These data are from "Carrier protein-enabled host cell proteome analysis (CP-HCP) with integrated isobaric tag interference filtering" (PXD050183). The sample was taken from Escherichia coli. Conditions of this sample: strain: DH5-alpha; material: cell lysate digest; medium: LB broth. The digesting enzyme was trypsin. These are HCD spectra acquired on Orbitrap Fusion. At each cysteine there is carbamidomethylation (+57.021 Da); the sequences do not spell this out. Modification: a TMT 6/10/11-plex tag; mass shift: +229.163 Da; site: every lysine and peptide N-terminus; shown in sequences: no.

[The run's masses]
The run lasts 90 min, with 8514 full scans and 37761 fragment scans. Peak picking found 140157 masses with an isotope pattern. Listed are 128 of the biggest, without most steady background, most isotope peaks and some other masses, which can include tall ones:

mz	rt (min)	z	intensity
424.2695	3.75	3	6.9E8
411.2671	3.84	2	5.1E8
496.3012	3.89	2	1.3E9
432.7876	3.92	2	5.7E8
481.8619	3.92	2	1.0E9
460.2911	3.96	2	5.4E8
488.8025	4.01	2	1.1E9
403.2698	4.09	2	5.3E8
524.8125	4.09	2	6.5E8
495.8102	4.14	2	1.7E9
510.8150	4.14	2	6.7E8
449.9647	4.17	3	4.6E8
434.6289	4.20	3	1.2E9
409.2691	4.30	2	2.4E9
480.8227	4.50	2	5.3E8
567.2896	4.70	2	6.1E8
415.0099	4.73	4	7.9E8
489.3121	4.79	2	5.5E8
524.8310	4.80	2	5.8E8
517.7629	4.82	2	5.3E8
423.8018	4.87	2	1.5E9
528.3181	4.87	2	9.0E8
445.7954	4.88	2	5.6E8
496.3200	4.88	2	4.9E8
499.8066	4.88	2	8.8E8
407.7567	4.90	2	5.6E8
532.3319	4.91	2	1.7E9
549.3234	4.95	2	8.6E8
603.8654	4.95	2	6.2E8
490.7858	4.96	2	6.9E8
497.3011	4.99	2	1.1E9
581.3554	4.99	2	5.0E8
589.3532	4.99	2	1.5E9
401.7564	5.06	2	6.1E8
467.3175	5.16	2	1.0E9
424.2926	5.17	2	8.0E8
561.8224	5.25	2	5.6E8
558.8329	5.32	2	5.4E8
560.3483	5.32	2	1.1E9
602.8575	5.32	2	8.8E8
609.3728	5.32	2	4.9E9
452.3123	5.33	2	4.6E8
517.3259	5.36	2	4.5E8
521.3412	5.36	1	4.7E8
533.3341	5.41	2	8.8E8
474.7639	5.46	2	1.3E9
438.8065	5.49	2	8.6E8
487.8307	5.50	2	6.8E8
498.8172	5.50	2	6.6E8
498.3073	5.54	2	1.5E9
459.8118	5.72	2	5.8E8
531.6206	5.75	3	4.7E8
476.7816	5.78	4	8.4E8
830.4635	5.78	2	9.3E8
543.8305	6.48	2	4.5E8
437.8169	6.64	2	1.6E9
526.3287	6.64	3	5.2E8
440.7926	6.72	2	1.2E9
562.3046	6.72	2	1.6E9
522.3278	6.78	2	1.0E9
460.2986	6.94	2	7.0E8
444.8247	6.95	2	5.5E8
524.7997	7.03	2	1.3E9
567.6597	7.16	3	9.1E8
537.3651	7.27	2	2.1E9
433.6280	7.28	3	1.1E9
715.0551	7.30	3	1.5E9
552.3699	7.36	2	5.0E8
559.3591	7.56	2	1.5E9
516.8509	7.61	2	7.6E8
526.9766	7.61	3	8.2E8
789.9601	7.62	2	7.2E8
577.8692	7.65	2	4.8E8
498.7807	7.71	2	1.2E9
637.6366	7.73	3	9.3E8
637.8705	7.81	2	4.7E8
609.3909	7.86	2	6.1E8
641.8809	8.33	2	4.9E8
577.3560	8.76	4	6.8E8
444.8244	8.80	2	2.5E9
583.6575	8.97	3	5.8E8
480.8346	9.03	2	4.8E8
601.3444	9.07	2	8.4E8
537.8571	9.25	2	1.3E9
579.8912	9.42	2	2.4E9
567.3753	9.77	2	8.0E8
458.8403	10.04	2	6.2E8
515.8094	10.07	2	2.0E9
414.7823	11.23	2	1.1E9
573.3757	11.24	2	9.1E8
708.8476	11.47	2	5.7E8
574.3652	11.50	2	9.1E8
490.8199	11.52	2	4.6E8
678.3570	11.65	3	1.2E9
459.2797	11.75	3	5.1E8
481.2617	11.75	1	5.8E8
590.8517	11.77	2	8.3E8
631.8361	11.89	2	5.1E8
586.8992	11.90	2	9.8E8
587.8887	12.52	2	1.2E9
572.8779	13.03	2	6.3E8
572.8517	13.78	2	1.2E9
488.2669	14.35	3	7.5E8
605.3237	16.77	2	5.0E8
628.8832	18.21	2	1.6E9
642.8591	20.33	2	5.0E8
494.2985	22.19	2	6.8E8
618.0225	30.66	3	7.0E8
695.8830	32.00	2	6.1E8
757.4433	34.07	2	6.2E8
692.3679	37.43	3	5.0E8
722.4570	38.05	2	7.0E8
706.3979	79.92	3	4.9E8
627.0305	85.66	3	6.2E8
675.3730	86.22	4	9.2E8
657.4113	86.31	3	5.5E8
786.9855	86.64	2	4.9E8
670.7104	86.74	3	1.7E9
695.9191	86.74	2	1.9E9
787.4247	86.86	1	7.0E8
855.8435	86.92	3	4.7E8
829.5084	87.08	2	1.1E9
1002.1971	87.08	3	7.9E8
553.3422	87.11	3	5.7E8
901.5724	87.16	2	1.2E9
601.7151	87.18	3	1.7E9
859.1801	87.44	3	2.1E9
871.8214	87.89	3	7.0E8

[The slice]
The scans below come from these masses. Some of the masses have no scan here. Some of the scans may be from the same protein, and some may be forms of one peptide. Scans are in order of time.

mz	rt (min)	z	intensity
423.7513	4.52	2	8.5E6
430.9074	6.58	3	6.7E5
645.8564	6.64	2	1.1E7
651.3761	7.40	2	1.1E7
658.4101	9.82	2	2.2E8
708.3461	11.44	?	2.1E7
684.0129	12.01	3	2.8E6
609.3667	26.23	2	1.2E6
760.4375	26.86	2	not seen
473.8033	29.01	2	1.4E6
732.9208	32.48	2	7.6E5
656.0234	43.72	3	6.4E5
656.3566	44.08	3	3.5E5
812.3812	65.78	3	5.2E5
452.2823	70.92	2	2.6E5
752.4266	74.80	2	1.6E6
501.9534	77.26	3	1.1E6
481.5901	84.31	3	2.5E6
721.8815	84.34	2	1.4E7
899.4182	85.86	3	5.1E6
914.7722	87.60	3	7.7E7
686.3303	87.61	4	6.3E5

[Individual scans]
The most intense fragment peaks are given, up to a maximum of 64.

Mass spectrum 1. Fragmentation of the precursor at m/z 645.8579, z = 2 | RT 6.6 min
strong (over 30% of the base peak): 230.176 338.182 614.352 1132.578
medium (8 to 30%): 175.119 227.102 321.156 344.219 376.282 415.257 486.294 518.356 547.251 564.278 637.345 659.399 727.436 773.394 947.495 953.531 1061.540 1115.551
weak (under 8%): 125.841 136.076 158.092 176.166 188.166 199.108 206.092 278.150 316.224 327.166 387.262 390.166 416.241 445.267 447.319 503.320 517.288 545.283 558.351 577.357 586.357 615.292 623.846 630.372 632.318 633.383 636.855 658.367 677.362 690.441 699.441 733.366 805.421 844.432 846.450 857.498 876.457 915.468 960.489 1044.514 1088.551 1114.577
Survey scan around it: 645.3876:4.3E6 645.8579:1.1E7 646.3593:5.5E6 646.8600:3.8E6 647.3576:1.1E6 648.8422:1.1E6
Leading candidate: NTLTPTQMR
Estimated confidence: confident
Competing matches: none
From: GTPase Der (der, P0A6P6)
Ions assigned:
m/z 175.119: y1
m/z 344.219: b1
m/z 947.495: y8
m/z 659.399: b4
m/z 637.345: parent-NH3 2+
m/z 558.351: b3
m/z 445.267: b2
m/z 158.092: y1-NH3
m/z 316.224: a1
m/z 632.318: y5
m/z 615.292: y5-NH3
m/z 733.366: y6
m/z 636.855: parent-H2O 2+
m/z 846.450: y7
m/z 857.498: b6

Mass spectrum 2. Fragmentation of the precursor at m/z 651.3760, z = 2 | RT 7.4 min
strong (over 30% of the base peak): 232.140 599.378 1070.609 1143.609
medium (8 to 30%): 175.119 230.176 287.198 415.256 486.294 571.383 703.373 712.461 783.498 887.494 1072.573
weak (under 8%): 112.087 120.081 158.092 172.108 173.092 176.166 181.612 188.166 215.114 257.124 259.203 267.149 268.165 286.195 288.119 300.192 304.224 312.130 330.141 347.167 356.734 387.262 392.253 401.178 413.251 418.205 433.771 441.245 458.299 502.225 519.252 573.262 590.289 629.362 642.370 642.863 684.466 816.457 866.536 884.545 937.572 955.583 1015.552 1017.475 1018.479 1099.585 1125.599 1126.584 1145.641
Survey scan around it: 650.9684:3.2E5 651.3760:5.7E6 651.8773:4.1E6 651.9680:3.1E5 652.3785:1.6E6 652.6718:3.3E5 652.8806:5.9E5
Leading candidate: GQAIIATADGR
Estimated confidence: confident
Competing matches: none
From: Murein hydrolase activator NlpD (nlpD, P0ADA3)
Ions assigned:
m/z 232.140: y2
m/z 599.378: b4
m/z 1070.609: b9
m/z 712.461: b5
m/z 783.498: b6
m/z 703.373: y7
m/z 887.494: y9
m/z 175.119: y1
m/z 884.545: b7
m/z 642.370: parent-H2O 2+
m/z 158.092: y1-NH3
m/z 215.114: y2-NH3
m/z 816.457: y8
m/z 590.289: y6
m/z 1015.552: y10
m/z 330.141: y3-NH3
m/z 642.863: parent-NH3 2+
m/z 519.252: y5
m/z 173.092: int. AT
m/z 347.167: y3
m/z 955.583: b8
m/z 418.205: y4
m/z 401.178: y4-NH3
m/z 866.536: b7-H2O
m/z 502.225: y5-NH3
m/z 937.572: b8-H2O
m/z 288.119: int. TAD
m/z 573.262: y6-NH3
m/z 112.087: immonium R-NH3

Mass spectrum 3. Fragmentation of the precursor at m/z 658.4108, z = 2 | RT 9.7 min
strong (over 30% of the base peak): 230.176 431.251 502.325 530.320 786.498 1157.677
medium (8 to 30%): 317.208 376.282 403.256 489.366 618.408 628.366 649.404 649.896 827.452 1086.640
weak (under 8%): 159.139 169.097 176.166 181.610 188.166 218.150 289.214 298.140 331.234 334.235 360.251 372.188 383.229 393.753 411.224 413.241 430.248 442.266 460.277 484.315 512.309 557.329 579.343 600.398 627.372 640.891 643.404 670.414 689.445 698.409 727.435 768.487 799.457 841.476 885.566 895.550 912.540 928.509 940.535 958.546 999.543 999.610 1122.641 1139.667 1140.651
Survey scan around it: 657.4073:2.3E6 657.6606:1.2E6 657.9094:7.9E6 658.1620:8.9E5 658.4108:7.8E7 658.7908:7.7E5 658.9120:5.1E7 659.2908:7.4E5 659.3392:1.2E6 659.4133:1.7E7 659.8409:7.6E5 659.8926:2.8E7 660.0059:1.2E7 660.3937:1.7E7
Leading candidate: SNVPAELK
Estimated confidence: confident
Competing matches: none
From: Glycine cleavage system H protein (gcvH, P0A6U0)
Ions assigned:
m/z 786.498: y5
m/z 431.251: b2
m/z 502.325: a3
m/z 530.320: b3
m/z 376.282: y1
m/z 489.366: y2
m/z 827.452: b6
m/z 317.208: b1
m/z 618.408: y3
m/z 649.896: parent-NH3 2+
m/z 403.256: a2
m/z 649.404: parent-H2O 2+
m/z 689.445: y4
m/z 885.566: y6
m/z 940.535: b7
m/z 698.409: b5
m/z 999.610: y7
m/z 298.140: int. PAE
m/z 289.214: a1
m/z 413.241: b2-H2O
m/z 799.457: a6
m/z 768.487: y5-H2O
m/z 600.398: y3-H2O
m/z 393.753: y5 2+
m/z 670.414: a5
m/z 627.372: b4
m/z 169.097: int. PA
m/z 912.540: a7
m/z 512.309: b3-H2O

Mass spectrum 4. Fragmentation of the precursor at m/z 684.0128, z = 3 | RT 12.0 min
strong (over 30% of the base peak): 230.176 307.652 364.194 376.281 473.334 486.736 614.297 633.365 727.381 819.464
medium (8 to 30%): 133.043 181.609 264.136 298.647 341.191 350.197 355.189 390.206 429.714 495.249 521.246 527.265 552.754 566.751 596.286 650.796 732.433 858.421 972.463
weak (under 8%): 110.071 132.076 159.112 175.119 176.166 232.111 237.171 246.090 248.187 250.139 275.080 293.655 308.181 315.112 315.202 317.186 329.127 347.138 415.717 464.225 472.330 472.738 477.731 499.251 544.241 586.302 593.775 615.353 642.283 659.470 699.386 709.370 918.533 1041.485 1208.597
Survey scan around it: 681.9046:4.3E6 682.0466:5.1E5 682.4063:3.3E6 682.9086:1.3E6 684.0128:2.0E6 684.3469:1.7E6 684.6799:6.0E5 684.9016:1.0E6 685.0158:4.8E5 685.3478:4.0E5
Leading candidate: CHSIMNCVSVCPK
Estimated confidence: confident
Competing matches: none
From: Succinate dehydrogenase iron-sulfur subunit (sdhB, P07014)
Ions assigned:
m/z 473.334: y2
m/z 307.652: b3 2+
m/z 819.464: y5
m/z 633.365: y3
m/z 376.281: y1
m/z 364.194: b4 2+
m/z 486.736: b6 2+
m/z 614.297: b3
m/z 727.381: b4
m/z 566.751: b7 2+
m/z 972.463: b6
m/z 355.189: b4-H2O 2+
m/z 429.714: b5 2+
m/z 858.421: b5
m/z 298.647: b3-H2O 2+
m/z 527.265: b2
m/z 133.043: immonium C(cam)
m/z 732.433: y4
m/z 264.136: b2 2+
m/z 650.796: b9-H2O 2+
m/z 596.286: b3-H2O
m/z 390.206: b1
m/z 709.370: b4-H2O
m/z 237.171: y2 2+
m/z 317.186: y3 2+
m/z 918.533: y6
m/z 110.071: immonium H
m/z 275.080: int. NC
m/z 699.386: a4
m/z 586.302: a3
m/z 246.090: int. MN
m/z 615.353: y3-H2O
m/z 477.731: b6-H2O 2+

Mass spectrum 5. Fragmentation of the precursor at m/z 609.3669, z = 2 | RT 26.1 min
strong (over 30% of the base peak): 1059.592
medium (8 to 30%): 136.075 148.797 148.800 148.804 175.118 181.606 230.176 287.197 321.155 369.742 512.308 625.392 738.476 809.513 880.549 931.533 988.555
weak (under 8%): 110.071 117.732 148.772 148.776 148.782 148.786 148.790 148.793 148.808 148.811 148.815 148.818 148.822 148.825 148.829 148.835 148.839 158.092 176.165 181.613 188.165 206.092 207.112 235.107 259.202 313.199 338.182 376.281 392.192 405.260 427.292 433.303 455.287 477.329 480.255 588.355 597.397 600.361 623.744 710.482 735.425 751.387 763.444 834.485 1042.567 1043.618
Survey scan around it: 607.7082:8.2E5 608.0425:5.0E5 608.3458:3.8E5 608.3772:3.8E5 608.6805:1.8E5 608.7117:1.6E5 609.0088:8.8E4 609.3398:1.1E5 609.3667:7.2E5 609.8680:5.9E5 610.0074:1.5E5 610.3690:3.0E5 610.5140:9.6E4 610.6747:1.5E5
Leading candidate: GPAGLLAAYR
Estimated confidence: confident
Competing matches: none
From: Succinate dehydrogenase iron-sulfur subunit (sdhB, P07014)
Ions assigned:
m/z 625.392: b5
m/z 809.513: b7
m/z 175.118: y1
m/z 880.549: b8
m/z 738.476: b6
m/z 931.533: y9
m/z 287.197: b1
m/z 136.075: immonium Y
m/z 321.155: y2-NH3
m/z 512.308: b4
m/z 600.361: parent-H2O 2+
m/z 158.092: y1-NH3
m/z 259.202: a1
m/z 597.397: a5
m/z 763.444: y7
m/z 392.192: y3-NH3
m/z 834.485: y8
m/z 455.287: b3
m/z 480.255: y4
m/z 427.292: a3
m/z 338.182: y2
m/z 1043.618: b9
m/z 710.482: a6

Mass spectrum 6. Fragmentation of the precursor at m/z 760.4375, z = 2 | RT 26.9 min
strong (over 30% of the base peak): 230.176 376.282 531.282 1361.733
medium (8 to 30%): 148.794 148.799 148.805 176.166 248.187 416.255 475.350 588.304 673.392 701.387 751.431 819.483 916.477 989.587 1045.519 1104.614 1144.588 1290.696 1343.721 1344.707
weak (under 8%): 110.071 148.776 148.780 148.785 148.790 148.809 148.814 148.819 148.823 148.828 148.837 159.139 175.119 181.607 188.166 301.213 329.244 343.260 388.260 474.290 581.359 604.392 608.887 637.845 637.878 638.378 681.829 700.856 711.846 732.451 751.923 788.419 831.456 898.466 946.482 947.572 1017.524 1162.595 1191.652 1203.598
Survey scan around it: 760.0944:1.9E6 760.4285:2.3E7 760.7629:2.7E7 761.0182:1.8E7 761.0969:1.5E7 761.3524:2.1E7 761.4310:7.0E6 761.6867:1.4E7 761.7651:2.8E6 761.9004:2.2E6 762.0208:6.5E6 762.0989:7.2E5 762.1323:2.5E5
Leading candidate: WDGLSQEVK
Estimated confidence: confident
Competing matches: none
From: GTPase Der (der, P0A6P6)
Ions assigned:
m/z 531.282: b2
m/z 376.282: y1
m/z 989.587: y7
m/z 1045.519: b7
m/z 475.350: y2
m/z 819.483: y5
m/z 1104.614: y8
m/z 701.387: b4
m/z 588.304: b3
m/z 1144.588: b8
m/z 416.255: b1
m/z 751.431: parent-H2O 2+
m/z 673.392: a4
m/z 916.477: b6
m/z 604.392: y3
m/z 788.419: b5
m/z 732.451: y4
m/z 388.260: a1
m/z 751.923: parent-NH3 2+
m/z 1017.524: a7
m/z 898.466: b6-H2O

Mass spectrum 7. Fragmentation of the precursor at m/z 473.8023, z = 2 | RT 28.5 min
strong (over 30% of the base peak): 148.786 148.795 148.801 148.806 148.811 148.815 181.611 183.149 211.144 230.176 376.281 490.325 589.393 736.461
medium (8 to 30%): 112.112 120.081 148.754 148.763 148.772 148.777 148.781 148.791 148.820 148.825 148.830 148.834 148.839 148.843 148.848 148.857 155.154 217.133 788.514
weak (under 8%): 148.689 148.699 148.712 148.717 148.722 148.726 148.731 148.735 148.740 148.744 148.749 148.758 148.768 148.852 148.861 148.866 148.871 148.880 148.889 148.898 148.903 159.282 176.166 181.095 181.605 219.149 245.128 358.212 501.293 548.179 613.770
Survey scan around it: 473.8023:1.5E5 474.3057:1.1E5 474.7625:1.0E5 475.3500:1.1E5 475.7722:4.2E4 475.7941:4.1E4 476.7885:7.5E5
Leading candidate: unknown

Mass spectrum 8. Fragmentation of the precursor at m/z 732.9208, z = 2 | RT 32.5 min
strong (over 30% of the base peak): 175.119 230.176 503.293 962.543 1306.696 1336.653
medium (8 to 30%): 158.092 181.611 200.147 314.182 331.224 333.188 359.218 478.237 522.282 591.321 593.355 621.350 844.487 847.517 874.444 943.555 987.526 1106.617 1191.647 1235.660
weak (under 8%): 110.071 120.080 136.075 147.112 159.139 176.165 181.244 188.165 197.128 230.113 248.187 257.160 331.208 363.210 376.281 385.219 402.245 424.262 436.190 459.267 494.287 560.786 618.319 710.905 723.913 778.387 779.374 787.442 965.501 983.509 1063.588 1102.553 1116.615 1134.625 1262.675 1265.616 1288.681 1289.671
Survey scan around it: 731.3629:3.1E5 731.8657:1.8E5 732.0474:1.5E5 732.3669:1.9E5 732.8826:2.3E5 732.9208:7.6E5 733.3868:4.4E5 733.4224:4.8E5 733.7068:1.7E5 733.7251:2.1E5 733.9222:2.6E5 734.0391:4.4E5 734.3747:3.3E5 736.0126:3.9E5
Leading candidate: EYVLIDTAGVR
Estimated confidence: confident
Competing matches: none
From: GTPase Der (der, P0A6P6)
Ions assigned:
m/z 503.293: y5
m/z 962.543: b6
m/z 175.119: y1
m/z 621.350: b3
m/z 359.218: b1
m/z 522.282: b2
m/z 1106.617: y10
m/z 844.487: y8
m/z 943.555: y9
m/z 847.517: b5
m/z 593.355: a3
m/z 1191.647: b9
m/z 314.182: y3-NH3
m/z 158.092: y1-NH3
m/z 723.913: parent-H2O 2+
m/z 494.287: a2
m/z 618.319: y6
m/z 136.075: immonium Y
m/z 385.219: y4-NH3
m/z 257.160: y2-NH3
m/z 1063.588: b7
m/z 402.245: y4
m/z 230.113: int. TAG
m/z 331.208: y3
m/z 1116.615: b8-H2O
m/z 1134.625: b8

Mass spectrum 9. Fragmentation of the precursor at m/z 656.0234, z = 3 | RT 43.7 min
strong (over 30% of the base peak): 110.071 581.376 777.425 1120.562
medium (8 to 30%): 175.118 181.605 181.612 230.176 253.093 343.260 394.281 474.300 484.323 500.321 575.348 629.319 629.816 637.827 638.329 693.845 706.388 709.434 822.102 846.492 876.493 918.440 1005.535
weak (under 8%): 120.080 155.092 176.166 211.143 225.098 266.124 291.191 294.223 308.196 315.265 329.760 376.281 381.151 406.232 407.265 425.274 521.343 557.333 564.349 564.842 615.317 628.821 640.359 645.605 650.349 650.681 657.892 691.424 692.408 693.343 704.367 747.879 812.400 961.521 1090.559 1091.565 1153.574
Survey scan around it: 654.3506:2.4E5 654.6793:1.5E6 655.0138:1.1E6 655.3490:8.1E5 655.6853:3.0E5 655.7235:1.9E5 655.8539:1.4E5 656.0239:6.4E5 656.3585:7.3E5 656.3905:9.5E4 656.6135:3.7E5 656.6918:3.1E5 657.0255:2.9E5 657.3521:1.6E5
Leading candidate: IMTMAVEDHQPPLVR
Estimated confidence: confident
Competing matches: none
From: GTPase Der (der, P0A6P6)
Ions assigned:
m/z 581.376: y5
m/z 777.425: b5
m/z 1120.562: b8
m/z 110.071: immonium H
m/z 706.388: b4
m/z 175.118: y1
m/z 575.348: b3
m/z 709.434: y6
m/z 876.493: b6
m/z 484.323: y4
m/z 846.492: y7
m/z 693.845: b10 2+ isotope
m/z 474.300: b2
m/z 343.260: b1
m/z 629.816: b9 2+ isotope
m/z 629.319: b9 2+
m/z 253.093: int. DH
m/z 1005.535: b7
m/z 692.408: y6-NH3
m/z 564.349: y5-NH3
m/z 266.124: int. HQ
m/z 693.343: b10 2+
m/z 812.400: y14 2+
m/z 1091.565: y9 isotope
m/z 650.681: parent-NH3 3+ isotope
m/z 315.265: a1
m/z 225.098: int. DH-CO
m/z 557.333: b3-H2O
m/z 1090.559: y9
m/z 291.191: y5 2+
m/z 381.151: int. DHQ
m/z 961.521: y8
m/z 308.196: int. PPL
m/z 407.265: int. PPLV
m/z 650.349: parent-NH3 3+
m/z 211.143: int. PL

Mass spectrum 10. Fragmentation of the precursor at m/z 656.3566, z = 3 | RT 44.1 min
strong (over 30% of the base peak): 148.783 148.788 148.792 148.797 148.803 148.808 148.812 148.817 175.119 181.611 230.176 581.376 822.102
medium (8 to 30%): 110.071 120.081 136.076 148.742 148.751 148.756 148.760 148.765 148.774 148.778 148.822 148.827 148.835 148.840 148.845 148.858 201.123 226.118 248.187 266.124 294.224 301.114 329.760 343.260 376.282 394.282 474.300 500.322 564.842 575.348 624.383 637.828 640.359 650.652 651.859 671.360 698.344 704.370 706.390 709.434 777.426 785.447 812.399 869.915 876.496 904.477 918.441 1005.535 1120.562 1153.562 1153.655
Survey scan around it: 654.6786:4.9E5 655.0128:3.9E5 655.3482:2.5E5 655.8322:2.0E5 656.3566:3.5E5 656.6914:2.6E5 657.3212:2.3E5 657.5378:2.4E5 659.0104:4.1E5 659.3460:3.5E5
Leading candidate: IMTMAVEDHQPPLVR selected as M+1
Estimated confidence: confident
Competing matches: none
From: GTPase Der (der, P0A6P6)
Ions assigned:
m/z 581.376: y5
m/z 175.119: y1
m/z 110.071: immonium H
m/z 777.426: b5
m/z 1120.562: b8
m/z 575.348: b3
m/z 812.399: y14 2+
m/z 706.390: b4
m/z 343.260: b1
m/z 1005.535: b7
m/z 709.434: y6
m/z 876.496: b6
m/z 474.300: b2

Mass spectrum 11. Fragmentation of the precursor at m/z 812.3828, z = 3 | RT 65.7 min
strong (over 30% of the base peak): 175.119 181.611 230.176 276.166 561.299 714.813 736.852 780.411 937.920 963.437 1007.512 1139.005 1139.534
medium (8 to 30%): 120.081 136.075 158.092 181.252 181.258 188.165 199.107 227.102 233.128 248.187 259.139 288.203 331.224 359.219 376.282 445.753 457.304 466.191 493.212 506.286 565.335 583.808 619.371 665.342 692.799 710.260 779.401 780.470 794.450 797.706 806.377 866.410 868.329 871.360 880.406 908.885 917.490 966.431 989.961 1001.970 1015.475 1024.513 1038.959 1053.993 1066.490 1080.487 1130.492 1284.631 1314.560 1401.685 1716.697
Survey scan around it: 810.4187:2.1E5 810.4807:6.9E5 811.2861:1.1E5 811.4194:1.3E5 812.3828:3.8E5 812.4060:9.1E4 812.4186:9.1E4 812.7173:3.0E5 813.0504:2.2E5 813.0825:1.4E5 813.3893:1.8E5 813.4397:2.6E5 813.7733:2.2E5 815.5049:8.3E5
Leading candidate: none found

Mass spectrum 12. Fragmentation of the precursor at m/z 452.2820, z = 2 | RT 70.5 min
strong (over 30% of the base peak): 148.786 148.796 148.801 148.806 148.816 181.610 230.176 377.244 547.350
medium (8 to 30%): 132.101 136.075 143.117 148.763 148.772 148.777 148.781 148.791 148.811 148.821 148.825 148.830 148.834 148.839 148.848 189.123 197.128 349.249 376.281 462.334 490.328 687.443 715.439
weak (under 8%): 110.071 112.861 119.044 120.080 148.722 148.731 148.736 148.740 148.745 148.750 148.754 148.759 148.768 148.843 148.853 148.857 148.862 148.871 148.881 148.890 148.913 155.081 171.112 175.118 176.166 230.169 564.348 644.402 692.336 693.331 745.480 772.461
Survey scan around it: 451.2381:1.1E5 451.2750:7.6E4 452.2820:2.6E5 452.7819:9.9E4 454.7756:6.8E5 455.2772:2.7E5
Leading candidate: FIGPAGL
Estimated confidence: confident
Competing matches: none
From: Succinate dehydrogenase iron-sulfur subunit (sdhB, P07014)
Ions assigned:
m/z 547.350: b3
m/z 377.244: b1
m/z 490.328: b2
m/z 189.123: y2
m/z 687.443: a5
m/z 132.101: y1
m/z 715.439: b5
m/z 462.334: a2
m/z 349.249: a1
m/z 772.461: b6
m/z 120.080: immonium F
m/z 644.402: b4
m/z 171.112: y2-H2O

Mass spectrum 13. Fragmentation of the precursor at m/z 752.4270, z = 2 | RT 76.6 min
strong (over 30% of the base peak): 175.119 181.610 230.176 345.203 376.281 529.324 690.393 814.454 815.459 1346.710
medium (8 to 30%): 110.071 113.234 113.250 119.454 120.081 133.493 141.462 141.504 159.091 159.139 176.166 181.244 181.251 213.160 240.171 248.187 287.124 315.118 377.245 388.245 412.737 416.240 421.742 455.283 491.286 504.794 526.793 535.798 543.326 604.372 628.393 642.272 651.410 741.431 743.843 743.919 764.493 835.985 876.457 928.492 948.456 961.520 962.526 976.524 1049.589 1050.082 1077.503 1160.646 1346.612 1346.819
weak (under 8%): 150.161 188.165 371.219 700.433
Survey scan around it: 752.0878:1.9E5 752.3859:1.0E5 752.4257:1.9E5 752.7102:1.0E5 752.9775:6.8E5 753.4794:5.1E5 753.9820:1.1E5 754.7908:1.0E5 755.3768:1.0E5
Leading candidate: DALVADFPGLTR
Estimated confidence: confident
Competing matches: none
From: GTPase Der (der, P0A6P6)
Ions assigned:
m/z 690.393: y6
m/z 175.119: y1
m/z 529.324: b3
m/z 345.203: b1
m/z 814.454: b6
m/z 416.240: b2
m/z 535.798: y10-H2O 2+
m/z 120.081: immonium F
m/z 388.245: a2
m/z 628.393: b4
m/z 543.326: y5
m/z 961.520: b7
m/z 876.457: y8
m/z 743.919: parent-NH3 2+

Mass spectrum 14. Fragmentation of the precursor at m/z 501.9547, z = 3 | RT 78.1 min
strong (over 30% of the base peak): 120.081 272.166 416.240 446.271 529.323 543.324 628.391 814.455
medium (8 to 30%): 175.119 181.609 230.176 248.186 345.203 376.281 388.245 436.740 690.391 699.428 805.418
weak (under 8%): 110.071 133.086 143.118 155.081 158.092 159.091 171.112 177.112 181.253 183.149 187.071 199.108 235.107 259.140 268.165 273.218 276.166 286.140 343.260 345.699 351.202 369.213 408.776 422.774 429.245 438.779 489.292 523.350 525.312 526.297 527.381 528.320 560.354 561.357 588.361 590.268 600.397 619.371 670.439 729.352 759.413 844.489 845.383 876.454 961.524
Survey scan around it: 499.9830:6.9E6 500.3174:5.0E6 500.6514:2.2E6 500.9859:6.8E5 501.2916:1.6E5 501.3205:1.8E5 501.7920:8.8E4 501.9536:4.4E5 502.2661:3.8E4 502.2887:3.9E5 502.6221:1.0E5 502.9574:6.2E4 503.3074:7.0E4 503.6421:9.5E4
Same neutral mass as scan 13, in a different charge state, but 2 min later. Shared peaks include scan 13's b3, b4, b6, b7, y1, y5, y6 and y8.
Leading candidate: DALVADFPGLTR
Estimated confidence: confident
Competing matches: none
From: GTPase Der (der, P0A6P6)
Ions assigned:
m/z 529.323: b3
m/z 543.324: y5
m/z 814.455: b6
m/z 120.081: immonium F
m/z 628.391: b4
m/z 446.271: y4
m/z 272.166: y5 2+
m/z 690.391: y6
m/z 175.119: y1
m/z 805.418: y7
m/z 699.428: b5
m/z 155.081: int. PG
m/z 876.454: y8
m/z 526.297: y5-NH3
m/z 268.165: int. PGL
m/z 259.140: y2-NH3
m/z 276.166: y2
m/z 286.140: int. VAD
m/z 187.071: int. AD
m/z 143.118: int. VA-CO
m/z 429.245: y4-NH3
m/z 345.699: y6 2+
m/z 171.112: int. VA
m/z 961.524: b7
m/z 158.092: y1-NH3
m/z 525.312: y5-H2O
m/z 369.213: int. PGLT

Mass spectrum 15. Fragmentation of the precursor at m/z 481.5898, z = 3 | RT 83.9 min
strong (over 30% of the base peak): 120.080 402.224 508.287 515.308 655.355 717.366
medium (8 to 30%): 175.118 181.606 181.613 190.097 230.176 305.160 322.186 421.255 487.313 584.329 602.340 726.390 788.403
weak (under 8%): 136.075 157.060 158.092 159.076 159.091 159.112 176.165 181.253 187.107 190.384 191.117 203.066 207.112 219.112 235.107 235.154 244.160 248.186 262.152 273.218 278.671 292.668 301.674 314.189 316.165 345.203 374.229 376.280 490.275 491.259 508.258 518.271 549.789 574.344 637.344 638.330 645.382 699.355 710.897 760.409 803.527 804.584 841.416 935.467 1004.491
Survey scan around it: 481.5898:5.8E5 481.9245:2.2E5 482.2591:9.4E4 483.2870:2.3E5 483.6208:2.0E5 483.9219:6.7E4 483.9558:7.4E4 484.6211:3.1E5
Leading candidate: DGLSDAFSVFR
Estimated confidence: confident
Competing matches: none
From: Succinate dehydrogenase iron-sulfur subunit (sdhB, P07014)
Ions assigned:
m/z 717.366: b5
m/z 508.287: y4
m/z 120.080: immonium F
m/z 402.224: b2
m/z 515.308: b3
m/z 655.355: y5
m/z 175.118: y1
m/z 421.255: y3
m/z 305.160: y2-NH3
m/z 788.403: b6
m/z 487.313: a3
m/z 322.186: y2
m/z 602.340: b4
m/z 726.390: y6
m/z 584.329: b4-H2O
m/z 345.203: b1
m/z 203.066: int. SD
m/z 637.344: y5-H2O
m/z 159.112: int. SV-CO
m/z 158.092: y1-NH3
m/z 841.416: y7
m/z 207.112: int. FS-CO
m/z 760.409: a6
m/z 699.355: b5-H2O
m/z 235.107: int. FS
m/z 374.229: a2
m/z 187.107: int. SV
m/z 574.344: a4
m/z 191.117: int. AF-CO
m/z 490.275: y4-H2O
m/z 638.330: y5-NH3
m/z 219.112: int. AF
m/z 549.789: y10 2+
m/z 935.467: b7
m/z 1004.491: b8-H2O
m/z 491.259: y4-NH3

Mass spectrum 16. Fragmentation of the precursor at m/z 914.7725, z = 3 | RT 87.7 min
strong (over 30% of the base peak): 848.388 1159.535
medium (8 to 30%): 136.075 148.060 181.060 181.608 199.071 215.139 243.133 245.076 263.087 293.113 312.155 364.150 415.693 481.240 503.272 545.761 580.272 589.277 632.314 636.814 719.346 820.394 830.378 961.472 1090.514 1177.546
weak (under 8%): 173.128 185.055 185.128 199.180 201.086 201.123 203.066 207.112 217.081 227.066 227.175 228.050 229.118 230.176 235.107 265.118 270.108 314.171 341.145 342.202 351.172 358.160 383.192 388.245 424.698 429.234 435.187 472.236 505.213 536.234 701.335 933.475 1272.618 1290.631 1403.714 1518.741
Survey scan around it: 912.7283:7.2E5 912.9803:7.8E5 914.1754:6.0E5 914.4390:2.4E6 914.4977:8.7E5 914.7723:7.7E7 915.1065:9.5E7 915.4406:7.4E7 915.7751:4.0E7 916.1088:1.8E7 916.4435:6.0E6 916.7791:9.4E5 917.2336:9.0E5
Leading candidate: ASDESELESLLDATAYEALLEDE
Estimated confidence: confident
Competing matches: none
From: Glycine cleavage system H protein (gcvH, P0A6U0)
Ions assigned:
m/z 848.388: b6
m/z 1159.535: b9-H2O
m/z 961.472: b7
m/z 1090.514: b8
m/z 243.133: int. EL
m/z 364.150: int. AYE
m/z 263.087: y2
m/z 1177.546: b9
m/z 199.071: int. ES-H2O
m/z 632.314: b4
m/z 148.060: y1
m/z 719.346: b5
m/z 503.272: b3
m/z 820.394: a6
m/z 293.113: int. YE
m/z 245.076: y2-H2O
m/z 136.075: immonium Y
m/z 830.378: b6-H2O
m/z 215.139: int. EL-CO
m/z 1272.618: b10-H2O
m/z 1290.631: b10
m/z 701.335: b5-H2O
m/z 217.081: int. ES
m/z 227.175: int. LL
m/z 201.123: int. SL
m/z 429.234: int. SLLD
m/z 185.055: int. SD-H2O
m/z 1518.741: b12
m/z 207.112: int. AY-CO
m/z 314.171: int. EAL
m/z 235.107: int. AY
m/z 173.128: int. SL-CO
m/z 201.086: int. EA
m/z 185.128: int. AL
m/z 933.475: a7
m/z 199.180: int. LL-CO
m/z 265.118: int. YE-CO
m/z 1403.714: b11
m/z 358.160: int. LED
m/z 435.187: int. AYEA
m/z 203.066: int. SD
m/z 388.245: b2
m/z 229.118: int. LD
m/z 505.213: y4
m/z 342.202: int. LLD

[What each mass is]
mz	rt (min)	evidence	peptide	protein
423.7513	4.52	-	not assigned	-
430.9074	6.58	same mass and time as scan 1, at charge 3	NTLTPTQMR	der
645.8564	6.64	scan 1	NTLTPTQMR	der
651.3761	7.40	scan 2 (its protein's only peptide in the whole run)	GQAIIATADGR	nlpD (rests on one peptide)
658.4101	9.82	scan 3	SNVPAELK	gcvH
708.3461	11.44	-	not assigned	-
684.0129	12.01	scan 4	CHSIMNCVSVCPK	sdhB
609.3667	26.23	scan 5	GPAGLLAAYR	sdhB
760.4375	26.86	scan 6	WDGLSQEVK	der
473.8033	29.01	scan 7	not assigned	-
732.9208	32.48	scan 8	EYVLIDTAGVR	der
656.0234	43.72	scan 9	IMTMAVEDHQPPLVR	der
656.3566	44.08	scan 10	IMTMAVEDHQPPLVR selected as M+1	der
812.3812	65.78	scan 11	not assigned	-
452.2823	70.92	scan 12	FIGPAGL	sdhB
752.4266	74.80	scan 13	DALVADFPGLTR	der
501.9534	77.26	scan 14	DALVADFPGLTR	der
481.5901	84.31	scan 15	DGLSDAFSVFR	sdhB
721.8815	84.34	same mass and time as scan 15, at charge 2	DGLSDAFSVFR	sdhB
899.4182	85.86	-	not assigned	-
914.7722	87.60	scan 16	ASDESELESLLDATAYEALLEDE	gcvH
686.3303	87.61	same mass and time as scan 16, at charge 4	ASDESELESLLDATAYEALLEDE	gcvH

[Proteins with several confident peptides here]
- Scans 1, 6, 8, 9, 10, 13 and 14: 5 peptides of GTPase Der (der, P0A6P6). These scans cover residues 27-38, 251-261, 323-331, 387-401 and 469-477 of its 490 residues.
- Scans 3 and 16: 2 peptides of Glycine cleavage system H protein (gcvH, P0A6U0). These scans cover residues 2-9 and 107-129 of its 129 residues.
- Scans 4, 5, 12 and 15: 4 peptides of Succinate dehydrogenase iron-sulfur subunit (sdhB, P07014). These scans cover residues 169-180 and 195-218 of its 238 residues.